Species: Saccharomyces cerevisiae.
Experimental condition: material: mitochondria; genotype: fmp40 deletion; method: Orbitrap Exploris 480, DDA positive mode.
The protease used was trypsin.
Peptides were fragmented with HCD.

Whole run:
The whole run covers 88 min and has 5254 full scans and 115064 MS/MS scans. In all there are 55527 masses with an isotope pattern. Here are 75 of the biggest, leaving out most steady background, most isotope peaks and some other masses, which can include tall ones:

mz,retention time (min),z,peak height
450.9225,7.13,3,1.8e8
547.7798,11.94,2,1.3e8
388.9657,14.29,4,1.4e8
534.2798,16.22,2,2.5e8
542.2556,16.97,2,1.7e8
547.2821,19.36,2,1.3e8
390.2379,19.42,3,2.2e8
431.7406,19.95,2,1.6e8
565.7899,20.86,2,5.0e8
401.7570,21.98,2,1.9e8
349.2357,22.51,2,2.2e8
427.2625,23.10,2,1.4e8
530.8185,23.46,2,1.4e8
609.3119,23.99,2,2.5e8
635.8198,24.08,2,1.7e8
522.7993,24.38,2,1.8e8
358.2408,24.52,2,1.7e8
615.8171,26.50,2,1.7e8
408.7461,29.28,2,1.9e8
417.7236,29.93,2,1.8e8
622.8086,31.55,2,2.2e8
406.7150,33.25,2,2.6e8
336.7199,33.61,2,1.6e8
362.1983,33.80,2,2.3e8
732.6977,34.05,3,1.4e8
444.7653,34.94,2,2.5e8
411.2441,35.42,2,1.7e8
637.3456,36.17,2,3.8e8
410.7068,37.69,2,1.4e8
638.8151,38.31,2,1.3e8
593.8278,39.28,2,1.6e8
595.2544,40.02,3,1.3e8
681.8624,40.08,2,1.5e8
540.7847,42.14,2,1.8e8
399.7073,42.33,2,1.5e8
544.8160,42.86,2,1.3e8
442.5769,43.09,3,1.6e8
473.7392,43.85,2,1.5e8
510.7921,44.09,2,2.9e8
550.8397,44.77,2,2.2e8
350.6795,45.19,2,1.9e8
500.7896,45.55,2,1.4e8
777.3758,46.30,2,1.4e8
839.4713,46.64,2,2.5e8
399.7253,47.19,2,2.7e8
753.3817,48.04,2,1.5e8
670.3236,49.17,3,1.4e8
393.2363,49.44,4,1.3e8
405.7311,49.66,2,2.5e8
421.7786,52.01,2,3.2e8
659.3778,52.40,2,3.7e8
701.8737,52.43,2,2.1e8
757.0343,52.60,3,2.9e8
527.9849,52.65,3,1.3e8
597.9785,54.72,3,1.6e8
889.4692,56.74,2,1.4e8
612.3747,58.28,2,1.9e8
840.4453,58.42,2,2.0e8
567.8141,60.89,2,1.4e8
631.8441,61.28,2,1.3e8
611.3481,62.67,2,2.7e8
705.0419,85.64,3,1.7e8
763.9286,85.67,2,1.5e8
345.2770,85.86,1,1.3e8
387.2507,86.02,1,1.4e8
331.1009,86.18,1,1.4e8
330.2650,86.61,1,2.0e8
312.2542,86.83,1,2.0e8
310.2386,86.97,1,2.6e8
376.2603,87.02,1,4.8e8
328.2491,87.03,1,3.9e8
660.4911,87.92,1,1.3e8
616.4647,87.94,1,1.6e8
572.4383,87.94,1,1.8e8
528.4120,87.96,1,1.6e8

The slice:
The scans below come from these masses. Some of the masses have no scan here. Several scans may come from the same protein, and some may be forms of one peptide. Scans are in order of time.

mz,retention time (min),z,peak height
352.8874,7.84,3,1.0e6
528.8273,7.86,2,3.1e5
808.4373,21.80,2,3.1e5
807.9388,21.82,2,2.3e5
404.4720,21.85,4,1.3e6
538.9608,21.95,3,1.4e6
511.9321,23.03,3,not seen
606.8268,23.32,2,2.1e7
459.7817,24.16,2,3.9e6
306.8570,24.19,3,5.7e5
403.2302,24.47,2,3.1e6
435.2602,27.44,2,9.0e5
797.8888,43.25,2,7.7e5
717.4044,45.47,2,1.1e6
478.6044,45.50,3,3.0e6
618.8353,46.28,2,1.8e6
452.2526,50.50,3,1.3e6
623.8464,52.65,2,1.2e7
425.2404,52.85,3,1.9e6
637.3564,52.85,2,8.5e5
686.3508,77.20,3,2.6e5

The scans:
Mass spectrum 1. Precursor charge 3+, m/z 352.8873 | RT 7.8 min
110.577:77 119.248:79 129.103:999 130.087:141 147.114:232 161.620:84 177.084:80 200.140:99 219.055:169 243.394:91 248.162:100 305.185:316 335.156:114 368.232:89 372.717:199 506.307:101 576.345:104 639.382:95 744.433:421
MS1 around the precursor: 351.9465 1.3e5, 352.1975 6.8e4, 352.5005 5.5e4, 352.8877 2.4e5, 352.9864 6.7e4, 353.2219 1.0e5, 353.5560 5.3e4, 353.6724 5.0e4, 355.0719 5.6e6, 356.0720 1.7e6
Assignment: LAKPAASIGTK [very high, 99%]
Fragment matches: y1 (147.114) | y2 (248.162) | y3 (305.185) | y6 (576.345) | y8 (744.433) | y8++ (372.717) | b7 (639.382) | y1-H2O (129.103) | y1-NH3 (130.087) | b8-NH3++ (368.232) | AK internal (200.140)

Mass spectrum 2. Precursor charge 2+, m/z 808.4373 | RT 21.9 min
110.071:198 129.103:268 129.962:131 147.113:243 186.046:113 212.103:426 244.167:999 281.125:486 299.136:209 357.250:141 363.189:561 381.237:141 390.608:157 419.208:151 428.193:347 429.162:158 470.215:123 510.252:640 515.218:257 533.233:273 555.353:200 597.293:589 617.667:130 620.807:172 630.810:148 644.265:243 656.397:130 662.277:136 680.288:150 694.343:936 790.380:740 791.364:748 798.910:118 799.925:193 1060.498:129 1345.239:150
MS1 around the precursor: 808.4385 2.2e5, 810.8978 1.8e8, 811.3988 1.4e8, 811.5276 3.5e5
Assignment: ELGHSANIHTPTIPK with an M+1 precursor [moderate, 80%]
Fragment matches: y1 (147.113) | y2 (244.167) | y3 (357.250) | y5 (555.353) | y6 (656.397) | b10 (1060.498) | y1-H2O (129.103) | b4-H2O (419.208) | b12-H2O++ (620.807) | imm. H (110.071)

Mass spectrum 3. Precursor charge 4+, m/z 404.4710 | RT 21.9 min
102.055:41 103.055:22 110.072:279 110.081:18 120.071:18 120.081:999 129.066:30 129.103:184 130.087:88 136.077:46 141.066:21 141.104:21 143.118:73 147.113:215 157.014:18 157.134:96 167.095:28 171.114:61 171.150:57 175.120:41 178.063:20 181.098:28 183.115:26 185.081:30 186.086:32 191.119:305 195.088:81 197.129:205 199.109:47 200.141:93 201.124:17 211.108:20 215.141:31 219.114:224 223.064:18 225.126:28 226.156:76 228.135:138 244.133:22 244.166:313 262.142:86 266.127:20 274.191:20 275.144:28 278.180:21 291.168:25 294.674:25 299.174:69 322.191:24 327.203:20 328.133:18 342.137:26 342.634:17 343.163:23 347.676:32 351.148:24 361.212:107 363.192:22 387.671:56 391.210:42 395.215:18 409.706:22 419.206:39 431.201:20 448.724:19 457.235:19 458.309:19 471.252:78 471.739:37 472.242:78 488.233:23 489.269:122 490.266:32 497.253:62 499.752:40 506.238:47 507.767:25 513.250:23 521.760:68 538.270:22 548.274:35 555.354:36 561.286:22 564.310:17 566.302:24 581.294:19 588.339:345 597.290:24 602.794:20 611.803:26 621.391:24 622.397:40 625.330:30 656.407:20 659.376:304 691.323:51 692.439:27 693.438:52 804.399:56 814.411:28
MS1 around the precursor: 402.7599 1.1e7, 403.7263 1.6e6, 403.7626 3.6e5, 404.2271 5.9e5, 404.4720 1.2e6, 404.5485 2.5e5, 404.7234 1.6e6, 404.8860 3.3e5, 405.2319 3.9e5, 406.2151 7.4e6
Assignment: ELGHSANIHTPTIPK [high, 90%]
Fragment matches: y1 (147.113) | y2 (244.166) | y4 (458.309) | y5 (555.354) | y5++ (278.180) | y6 (656.407) | b4++ (219.114) | b14+++ (490.266) | y1-H2O (129.103) | y1-NH3 (130.087) | y2-H2O (226.156) | b2-H2O (225.126) | b4-H2O (419.206) | b5-H2O (506.238) | b7-H2O (691.323) | b8-H2O (804.399) | b10-H2O++ (521.760) | a1 (102.055) | a2 (215.141) | ANI internal (299.174) | imm. H (110.072)
Probable co-eluting peptide: FAVQVDK/2 at m/z 403.73, with y2 (262.142) | y3 (361.212) | y4 (489.269) | y5 (588.339) | y6 (659.376)

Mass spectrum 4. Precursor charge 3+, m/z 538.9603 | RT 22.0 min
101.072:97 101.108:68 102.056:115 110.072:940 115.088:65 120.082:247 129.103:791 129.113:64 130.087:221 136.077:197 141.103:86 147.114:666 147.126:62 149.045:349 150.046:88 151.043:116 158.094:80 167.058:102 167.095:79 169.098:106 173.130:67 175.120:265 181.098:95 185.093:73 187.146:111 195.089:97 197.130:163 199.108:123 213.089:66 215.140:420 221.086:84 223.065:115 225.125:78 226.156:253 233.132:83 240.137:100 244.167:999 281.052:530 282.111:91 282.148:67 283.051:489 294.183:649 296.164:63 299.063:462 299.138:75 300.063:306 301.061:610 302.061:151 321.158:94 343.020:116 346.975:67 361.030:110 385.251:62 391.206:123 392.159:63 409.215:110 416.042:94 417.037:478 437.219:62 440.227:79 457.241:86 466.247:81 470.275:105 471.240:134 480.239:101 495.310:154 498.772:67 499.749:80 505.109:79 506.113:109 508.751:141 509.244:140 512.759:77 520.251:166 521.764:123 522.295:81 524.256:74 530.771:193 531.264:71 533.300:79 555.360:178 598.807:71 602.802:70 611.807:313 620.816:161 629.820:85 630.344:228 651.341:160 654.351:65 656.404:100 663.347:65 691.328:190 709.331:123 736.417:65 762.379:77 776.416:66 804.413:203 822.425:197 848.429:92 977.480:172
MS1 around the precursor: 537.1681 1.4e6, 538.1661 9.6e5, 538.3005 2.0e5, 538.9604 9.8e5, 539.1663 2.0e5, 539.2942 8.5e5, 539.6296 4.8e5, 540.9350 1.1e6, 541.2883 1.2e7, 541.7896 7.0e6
The same neutral mass as scan 3, at another charge and at about the same time. Recurring here: that scan's y1, y2, y5 and y6.
Assignment: ELGHSANIHTPTIPK [very high, 99%]
Fragment matches: y1 (147.114) | y2 (244.167) | y5 (555.360) | y6 (656.404) | b4 (437.219) | b5 (524.256) | b7 (709.331) | b8 (822.425) | b9++ (480.239) | b10++ (530.771) | b12++ (629.820) | y1-H2O (129.103) | y1-NH3 (130.087) | y2-H2O (226.156) | y7-NH3 (776.416) | b2-H2O (225.125) | b3-H2O (282.148) | b7-H2O (691.328) | b8-H2O (804.413) | b9-H2O++ (471.240) | b10-H2O++ (521.764) | b12-H2O++ (620.816) | a1 (102.056) | a2 (215.140) | NIHT internal (466.247) | imm. K (101.108) | imm. H (110.072)

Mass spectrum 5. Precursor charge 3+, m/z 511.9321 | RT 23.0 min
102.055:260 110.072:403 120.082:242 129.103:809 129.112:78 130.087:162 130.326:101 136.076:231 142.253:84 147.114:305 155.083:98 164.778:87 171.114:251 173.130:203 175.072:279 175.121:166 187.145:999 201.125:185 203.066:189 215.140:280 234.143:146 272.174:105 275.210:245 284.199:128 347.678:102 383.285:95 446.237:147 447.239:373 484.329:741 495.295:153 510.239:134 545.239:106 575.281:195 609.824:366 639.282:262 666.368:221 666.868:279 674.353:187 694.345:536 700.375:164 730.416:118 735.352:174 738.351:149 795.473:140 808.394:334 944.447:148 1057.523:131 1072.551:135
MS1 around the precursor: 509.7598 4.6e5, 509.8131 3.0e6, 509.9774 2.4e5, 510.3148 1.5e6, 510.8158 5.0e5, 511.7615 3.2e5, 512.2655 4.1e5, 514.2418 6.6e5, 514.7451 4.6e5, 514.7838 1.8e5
Assignment: DSLIRDVSEEDKK [very high, 99%]
Fragment matches: y1 (147.114) | y2 (275.210) | y6 (735.352) | y10++ (609.824) | y11++ (666.368) | b2 (203.066) | b6 (700.375) | b12++ (694.345) | y1-H2O (129.103) | y1-NH3 (130.087) | a2 (175.072) | imm. E (102.055) | y11++ M+1 (666.868)

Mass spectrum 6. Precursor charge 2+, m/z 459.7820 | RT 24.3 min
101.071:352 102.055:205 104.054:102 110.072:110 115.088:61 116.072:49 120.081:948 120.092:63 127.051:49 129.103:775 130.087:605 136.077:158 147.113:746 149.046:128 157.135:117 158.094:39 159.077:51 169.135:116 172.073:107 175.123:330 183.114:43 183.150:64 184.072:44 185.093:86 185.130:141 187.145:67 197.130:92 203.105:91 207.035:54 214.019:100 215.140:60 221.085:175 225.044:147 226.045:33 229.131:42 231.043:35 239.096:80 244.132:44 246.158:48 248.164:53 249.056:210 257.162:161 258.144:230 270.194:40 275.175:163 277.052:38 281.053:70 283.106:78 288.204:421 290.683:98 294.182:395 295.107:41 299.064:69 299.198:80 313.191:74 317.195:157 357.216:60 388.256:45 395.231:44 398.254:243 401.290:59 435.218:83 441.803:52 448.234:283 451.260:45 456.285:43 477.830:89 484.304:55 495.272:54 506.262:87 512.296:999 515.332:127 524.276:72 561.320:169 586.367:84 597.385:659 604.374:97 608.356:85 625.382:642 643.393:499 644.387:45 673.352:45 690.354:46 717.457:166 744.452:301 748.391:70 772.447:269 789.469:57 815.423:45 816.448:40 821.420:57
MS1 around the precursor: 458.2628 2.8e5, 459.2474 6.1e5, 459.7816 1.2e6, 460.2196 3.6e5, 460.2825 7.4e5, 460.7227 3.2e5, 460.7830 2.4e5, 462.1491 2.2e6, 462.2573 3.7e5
Assignment: RLQNIFK [high, 85%]
Fragment matches: y1 (147.113) | y2 (294.182) | b2 (270.194) | b3 (398.254) | b4 (512.296) | b5 (625.382) | b5++ (313.191) | b6 (772.447) | y1-H2O (129.103) | y1-NH3 (130.087) | b4-NH3 (495.272) | b5-NH3 (608.356) | a4 (484.304) | a5 (597.385) | a6 (744.452) | imm. Q (101.071) | imm. F (120.081)

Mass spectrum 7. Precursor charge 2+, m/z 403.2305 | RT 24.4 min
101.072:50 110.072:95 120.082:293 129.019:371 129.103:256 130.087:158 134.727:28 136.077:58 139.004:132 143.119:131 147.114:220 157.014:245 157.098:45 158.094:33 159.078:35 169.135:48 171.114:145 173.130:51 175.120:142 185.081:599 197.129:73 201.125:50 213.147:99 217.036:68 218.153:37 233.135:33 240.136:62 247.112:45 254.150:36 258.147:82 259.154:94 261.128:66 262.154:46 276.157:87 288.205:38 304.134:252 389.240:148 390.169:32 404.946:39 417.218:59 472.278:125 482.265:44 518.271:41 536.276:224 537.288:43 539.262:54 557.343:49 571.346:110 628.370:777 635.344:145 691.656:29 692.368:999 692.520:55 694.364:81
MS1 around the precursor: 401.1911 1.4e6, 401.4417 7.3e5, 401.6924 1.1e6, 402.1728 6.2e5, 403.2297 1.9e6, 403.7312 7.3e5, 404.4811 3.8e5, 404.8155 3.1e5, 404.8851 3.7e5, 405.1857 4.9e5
Assignment: LGVM(+15.99)LEK [very high, 99%]
Fragment matches: y1 (147.114) | y2 (276.157) | y3 (389.240) | y4 (536.276) | y5 (635.344) | y6 (692.368) | b2 (171.114) | b4 (417.218) | y1-H2O (129.103) | y1-NH3 (130.087) | y2-H2O (258.147) | y4-CH4SO (472.278) | y4-H2O (518.271) | y5-CH4SO (571.346) | y6-CH4SO (628.370) | a2 (143.119) | GVM(+15.99) internal (304.134) | M(+15.99)LE internal (390.169)

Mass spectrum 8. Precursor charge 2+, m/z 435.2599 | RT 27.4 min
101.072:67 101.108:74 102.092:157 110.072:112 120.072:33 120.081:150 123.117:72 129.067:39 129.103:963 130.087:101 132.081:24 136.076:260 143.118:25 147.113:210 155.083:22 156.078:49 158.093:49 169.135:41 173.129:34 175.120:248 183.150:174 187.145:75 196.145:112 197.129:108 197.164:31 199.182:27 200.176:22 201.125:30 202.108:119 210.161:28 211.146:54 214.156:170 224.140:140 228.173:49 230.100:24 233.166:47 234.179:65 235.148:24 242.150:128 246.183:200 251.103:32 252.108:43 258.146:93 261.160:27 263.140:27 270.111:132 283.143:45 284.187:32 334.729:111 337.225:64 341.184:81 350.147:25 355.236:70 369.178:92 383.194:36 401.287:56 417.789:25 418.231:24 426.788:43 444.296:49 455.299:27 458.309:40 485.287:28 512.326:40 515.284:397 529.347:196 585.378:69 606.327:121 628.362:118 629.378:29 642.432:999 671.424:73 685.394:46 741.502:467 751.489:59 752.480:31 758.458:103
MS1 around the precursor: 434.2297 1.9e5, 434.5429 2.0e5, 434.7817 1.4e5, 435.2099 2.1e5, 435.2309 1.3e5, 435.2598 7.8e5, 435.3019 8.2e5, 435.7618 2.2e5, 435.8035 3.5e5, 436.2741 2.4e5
Assignment: QLLPGDVK [very high, 99%]
Fragment matches: y1 (147.113) | y2 (246.183) | y4 (418.231) | y5 (515.284) | y5++ (258.146) | y6 (628.362) | b2 (242.150) | b3 (355.236) | y1-H2O (129.103) | y1-NH3 (130.087) | y2-H2O (228.173) | b2-H2O (224.140) | b3-H2O (337.225) | b6-H2O (606.327) | a1 (101.072) | a2 (214.156) | PGD internal (270.111) | PGDV internal (369.178) | LPGD internal (383.194) | imm. K (101.108)

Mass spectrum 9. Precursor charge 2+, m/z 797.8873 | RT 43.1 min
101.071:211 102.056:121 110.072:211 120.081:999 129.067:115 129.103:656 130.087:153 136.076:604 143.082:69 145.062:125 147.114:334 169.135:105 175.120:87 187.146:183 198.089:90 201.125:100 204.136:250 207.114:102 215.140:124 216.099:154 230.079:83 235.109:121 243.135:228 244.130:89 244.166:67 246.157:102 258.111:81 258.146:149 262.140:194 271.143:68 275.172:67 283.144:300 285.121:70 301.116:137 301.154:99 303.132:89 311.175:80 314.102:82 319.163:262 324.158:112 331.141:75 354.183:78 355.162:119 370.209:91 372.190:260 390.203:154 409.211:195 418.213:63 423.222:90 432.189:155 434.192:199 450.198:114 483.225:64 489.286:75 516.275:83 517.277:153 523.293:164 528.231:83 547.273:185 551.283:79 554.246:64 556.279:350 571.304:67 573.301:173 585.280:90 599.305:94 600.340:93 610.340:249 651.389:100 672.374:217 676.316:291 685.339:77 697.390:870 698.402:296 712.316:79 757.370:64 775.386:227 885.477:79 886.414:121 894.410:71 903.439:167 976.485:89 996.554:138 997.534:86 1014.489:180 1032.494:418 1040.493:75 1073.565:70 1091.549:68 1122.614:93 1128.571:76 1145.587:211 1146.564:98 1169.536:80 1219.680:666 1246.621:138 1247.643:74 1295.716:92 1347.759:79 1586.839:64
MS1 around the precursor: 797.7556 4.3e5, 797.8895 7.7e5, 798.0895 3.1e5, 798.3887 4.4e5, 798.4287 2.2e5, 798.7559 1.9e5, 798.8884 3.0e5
Assignment: FSNTLEQVELDN(+0.98)GK [very high, 99%]
Fragment matches: y1 (147.114) | y2 (204.136) | y3 (319.163) | y4 (434.192) | y5 (547.273) | y6 (676.316) | y7 (775.386) | y8 (903.439) | y9 (1032.494) | y10 (1145.587) | y10++ (573.301) | y11 (1246.621) | b2 (235.109) | b4 (450.198) | y1-H2O (129.103) | y1-NH3 (130.087) | y3-H2O (301.154) | y7-H2O (757.370) | y8-NH3 (886.414) | y9-H2O (1014.489) | b3-H2O (331.141) | b4-H2O (432.189) | a2 (207.114) | SNT-H2O internal (285.121) | SNT internal (303.132) | imm. Q (101.071) | imm. E (102.056) | imm. F (120.081)

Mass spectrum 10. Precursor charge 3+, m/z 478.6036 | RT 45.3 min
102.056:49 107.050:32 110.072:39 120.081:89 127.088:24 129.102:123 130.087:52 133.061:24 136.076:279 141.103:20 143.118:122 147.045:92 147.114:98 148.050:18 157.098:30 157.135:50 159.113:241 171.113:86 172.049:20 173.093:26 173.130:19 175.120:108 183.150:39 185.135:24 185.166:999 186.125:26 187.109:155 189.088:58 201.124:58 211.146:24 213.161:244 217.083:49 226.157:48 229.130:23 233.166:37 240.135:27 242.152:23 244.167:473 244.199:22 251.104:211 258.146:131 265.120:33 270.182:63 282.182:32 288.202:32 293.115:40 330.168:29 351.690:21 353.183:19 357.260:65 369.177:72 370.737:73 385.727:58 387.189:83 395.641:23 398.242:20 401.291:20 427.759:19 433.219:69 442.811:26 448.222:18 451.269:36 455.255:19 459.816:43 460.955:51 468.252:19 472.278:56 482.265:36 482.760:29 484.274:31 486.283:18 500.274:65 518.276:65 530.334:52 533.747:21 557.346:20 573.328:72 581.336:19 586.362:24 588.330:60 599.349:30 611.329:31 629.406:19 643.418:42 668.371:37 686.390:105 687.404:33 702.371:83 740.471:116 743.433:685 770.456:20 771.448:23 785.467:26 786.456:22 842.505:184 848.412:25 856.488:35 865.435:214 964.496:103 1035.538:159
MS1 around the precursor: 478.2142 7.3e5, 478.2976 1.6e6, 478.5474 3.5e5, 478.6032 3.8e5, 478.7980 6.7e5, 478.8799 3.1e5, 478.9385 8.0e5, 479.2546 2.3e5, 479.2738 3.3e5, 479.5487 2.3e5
Assignment: VLSVAVYNHYLR [very high, 99%]
Fragment matches: y1 (175.120) | y2 (288.202) | y3 (451.269) | y4 (588.330) | y5 (702.371) | y5++ (351.690) | y6 (865.435) | y6++ (433.219) | y7 (964.496) | y7++ (482.760) | y8 (1035.538) | y8++ (518.276) | y10++ (611.329) | b2 (213.161) | y6-NH3 (848.412) | b3-H2O (282.182) | a2 (185.166) | SVA-H2O internal (240.135) | SVA internal (258.146) | VAV internal (270.182) | AVYN internal (448.222) | imm. H (110.072) | imm. Y (136.076)

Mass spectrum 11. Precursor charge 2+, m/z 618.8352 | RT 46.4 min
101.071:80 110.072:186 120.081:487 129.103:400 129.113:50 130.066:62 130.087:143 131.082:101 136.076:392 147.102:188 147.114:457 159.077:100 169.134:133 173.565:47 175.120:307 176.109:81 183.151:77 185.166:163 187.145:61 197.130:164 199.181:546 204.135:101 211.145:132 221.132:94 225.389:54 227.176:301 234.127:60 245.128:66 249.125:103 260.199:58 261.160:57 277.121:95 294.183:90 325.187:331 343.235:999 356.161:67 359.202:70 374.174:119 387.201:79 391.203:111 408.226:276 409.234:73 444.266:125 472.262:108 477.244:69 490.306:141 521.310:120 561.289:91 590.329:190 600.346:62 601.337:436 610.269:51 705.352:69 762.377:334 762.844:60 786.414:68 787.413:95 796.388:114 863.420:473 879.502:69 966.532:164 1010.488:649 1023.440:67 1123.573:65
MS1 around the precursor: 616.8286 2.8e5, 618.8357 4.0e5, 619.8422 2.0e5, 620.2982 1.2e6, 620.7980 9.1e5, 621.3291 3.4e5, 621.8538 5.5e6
Assignment: ILFTGDLNSTR [very high, 99%]
Fragment matches: y1 (175.120) | y4 (477.244) | y5 (590.329) | y6 (705.352) | y7 (762.377) | y8 (863.420) | y9 (1010.488) | y10 (1123.573) | b2 (227.176) | a2 (199.181) | imm. F (120.081) | imm. R (129.113)

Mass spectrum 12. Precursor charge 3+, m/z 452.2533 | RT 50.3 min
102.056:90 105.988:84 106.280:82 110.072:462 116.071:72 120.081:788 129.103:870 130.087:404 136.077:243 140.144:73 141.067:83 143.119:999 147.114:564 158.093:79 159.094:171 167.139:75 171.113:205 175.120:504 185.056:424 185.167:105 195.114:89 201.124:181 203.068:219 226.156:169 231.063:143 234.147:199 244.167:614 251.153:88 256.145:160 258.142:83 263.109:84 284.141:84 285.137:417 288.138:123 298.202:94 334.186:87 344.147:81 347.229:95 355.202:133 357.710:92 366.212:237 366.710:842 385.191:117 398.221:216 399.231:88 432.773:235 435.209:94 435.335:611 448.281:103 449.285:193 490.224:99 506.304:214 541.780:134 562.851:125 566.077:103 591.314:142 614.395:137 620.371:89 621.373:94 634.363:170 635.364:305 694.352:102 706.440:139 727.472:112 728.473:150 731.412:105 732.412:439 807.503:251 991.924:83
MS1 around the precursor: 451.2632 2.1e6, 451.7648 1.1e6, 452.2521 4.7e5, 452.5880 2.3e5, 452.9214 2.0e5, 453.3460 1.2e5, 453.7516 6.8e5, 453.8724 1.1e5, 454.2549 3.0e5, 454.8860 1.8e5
Assignment: DDLFHILKEPK [very high, 99%]
Fragment matches: y1 (147.114) | y2 (244.167) | y4++ (251.153) | y5 (614.395) | y6 (727.472) | y7++ (432.773) | y8++ (506.304) | y9++ (562.851) | y10++ (620.371) | b2 (231.063) | b3 (344.147) | y1-H2O (129.103) | y1-NH3 (130.087) | y2-H2O (226.156) | y3-H2O (355.202) | a2 (203.068) | LFH internal (398.221) | imm. E (102.056) | imm. H (110.072) | imm. F (120.081)
Probable co-eluting peptide: GLPWTISK/2 at m/z 451.26, with b2 (171.113) | y2 (234.147) | y3 (347.229) | y4 (448.281) | y5 (634.363) | y6 (731.412)

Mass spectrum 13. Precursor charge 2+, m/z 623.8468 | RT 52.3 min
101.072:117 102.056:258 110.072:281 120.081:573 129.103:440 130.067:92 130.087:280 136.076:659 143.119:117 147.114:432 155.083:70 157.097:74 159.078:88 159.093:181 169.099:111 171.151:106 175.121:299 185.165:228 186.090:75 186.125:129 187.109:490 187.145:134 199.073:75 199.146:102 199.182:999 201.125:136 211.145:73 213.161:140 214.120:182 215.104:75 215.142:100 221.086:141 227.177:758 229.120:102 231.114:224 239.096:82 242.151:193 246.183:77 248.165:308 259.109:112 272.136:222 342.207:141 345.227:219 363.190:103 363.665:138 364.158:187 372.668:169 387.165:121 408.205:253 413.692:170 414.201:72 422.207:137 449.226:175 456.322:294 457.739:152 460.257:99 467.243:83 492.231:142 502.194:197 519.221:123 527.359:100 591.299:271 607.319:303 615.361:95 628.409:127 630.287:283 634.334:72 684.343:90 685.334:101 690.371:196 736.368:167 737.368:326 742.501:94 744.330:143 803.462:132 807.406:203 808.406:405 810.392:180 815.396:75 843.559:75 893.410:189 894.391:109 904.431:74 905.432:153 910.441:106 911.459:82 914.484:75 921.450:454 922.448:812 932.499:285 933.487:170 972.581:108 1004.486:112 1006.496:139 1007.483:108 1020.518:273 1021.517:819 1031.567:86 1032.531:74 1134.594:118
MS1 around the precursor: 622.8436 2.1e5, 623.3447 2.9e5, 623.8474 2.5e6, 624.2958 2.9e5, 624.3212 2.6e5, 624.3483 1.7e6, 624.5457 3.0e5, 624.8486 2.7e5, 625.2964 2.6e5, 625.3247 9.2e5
Assignment: LLVNAEFDVAR [very high, 99%]
Fragment matches: y1 (175.121) | y3 (345.227) | y4 (460.257) | y5 (607.319) | y6 (736.368) | y7 (807.406) | y8 (921.450) | y9 (1020.518) | b2 (227.177) | y8-NH3 (904.431) | a2 (199.182) | VNAE internal (414.201) | imm. E (102.056) | imm. F (120.081)
Probable co-eluting peptide: NVVEIVVEDTK/2 at m/z 622.84, with y1 (147.114) | b2 (214.120) | y2 (248.165) | y3 (363.190) | y4 (492.231) | y5 (591.299) | y6 (690.371) | y7 (803.462) | y8 (932.499) | y9 (1031.567)

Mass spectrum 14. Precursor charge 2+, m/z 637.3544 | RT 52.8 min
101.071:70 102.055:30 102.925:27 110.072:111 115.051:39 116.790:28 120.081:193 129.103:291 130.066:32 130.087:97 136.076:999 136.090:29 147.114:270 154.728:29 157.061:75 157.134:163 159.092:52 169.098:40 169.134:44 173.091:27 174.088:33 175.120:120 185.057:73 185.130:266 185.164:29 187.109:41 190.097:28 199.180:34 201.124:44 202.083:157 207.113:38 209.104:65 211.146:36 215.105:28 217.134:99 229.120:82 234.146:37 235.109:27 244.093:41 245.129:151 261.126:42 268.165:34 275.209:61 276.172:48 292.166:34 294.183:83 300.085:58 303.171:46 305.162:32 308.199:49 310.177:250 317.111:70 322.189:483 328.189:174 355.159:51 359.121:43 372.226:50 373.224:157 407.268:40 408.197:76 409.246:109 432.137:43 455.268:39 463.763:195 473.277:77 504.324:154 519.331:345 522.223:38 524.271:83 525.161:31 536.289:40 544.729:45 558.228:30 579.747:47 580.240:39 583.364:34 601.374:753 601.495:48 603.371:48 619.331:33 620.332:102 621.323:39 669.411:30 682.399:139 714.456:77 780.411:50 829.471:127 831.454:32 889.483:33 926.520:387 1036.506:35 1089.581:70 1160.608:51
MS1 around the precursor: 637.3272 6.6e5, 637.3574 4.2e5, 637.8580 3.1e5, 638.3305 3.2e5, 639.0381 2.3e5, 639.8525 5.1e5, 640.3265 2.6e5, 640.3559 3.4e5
Assignment: IAYPFYPFKK [very high, 99%]
Fragment matches: y1 (147.114) | y2 (275.209) | y4 (519.331) | y5 (682.399) | y6 (829.471) | y7 (926.520) | y7++ (463.763) | y8 (1089.581) | y9 (1160.608) | b2 (185.130) | y1-H2O (129.103) | y1-NH3 (130.087) | a2 (157.134) | PFK internal (373.224) | YPF internal (408.197) | YPFK internal (536.289) | PFYPFK internal (780.411) | imm. F (120.081) | imm. Y (136.076)
Probable co-eluting peptide: SNDDQIPPLFK/2 at m/z 637.33, with b2 (202.083) | y2 (294.183) | b3 (317.111) | y3 (407.268) | b4 (432.137) | y4 (504.324) | y5 (601.374) | y6 (714.456)

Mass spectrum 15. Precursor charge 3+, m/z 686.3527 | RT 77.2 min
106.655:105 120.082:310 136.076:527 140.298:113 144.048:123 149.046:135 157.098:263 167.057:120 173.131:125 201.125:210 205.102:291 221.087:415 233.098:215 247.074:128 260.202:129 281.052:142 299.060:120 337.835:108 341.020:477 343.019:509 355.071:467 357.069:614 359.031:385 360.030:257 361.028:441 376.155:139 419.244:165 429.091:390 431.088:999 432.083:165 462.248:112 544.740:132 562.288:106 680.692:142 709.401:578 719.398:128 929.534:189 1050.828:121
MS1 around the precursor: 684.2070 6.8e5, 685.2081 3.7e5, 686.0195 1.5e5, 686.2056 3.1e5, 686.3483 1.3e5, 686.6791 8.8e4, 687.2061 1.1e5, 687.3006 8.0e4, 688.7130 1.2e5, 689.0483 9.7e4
Assignment: none found

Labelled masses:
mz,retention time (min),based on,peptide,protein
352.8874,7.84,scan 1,LAKPAASIGTK,MCX1
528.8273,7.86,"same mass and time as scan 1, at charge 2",LAKPAASIGTK,MCX1
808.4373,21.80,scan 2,ELGHSANIHTPTIPK with an M+1 precursor (uncertain),"MCX1, if the peptide is right"
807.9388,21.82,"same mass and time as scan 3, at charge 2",ELGHSANIHTPTIPK,MCX1
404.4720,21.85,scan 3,ELGHSANIHTPTIPK,MCX1
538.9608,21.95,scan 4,ELGHSANIHTPTIPK,MCX1
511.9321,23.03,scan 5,DSLIRDVSEEDKK,MCX1
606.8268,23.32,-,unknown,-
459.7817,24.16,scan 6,RLQNIFK,MRPS35
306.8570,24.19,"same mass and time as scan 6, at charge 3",RLQNIFK,MRPS35
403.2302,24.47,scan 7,LGVM(+15.99)LEK,MCX1
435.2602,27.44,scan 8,QLLPGDVK,NGL1
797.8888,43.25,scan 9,FSNTLEQVELDN(+0.98)GK,MCX1
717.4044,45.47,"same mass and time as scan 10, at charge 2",VLSVAVYNHYLR,MCX1
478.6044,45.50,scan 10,VLSVAVYNHYLR,MCX1
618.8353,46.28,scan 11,ILFTGDLNSTR,NGL1
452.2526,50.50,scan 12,DDLFHILKEPK,MCX1
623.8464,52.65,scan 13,LLVNAEFDVAR,MCX1
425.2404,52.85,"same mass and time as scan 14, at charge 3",IAYPFYPFKK,MRPS35
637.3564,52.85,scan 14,IAYPFYPFKK,MRPS35
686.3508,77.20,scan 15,unknown,-

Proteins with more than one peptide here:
- Scans 1, 3, 4, 5, 7, 9, 10, 12 and 13: 8 peptides of ATP-dependent clpX-like chaperone, mitochondrial (MCX1, P38323). These scans cover residues 59-70, 186-196, 210-220, 324-337, 375-385 and 482-516 of its 520 residues. Scan 2 may belong here too.
- Scans 6 and 14: 2 peptides of Small ribosomal subunit protein mS45 (MRPS35, P53292). These scans cover residues 32-41 and 124-130 of its 345 residues.
- Scans 8 and 11: 2 peptides of RNA exonuclease NGL1 (NGL1, Q08213). These scans cover residues 233-240 and 247-257 of its 363 residues.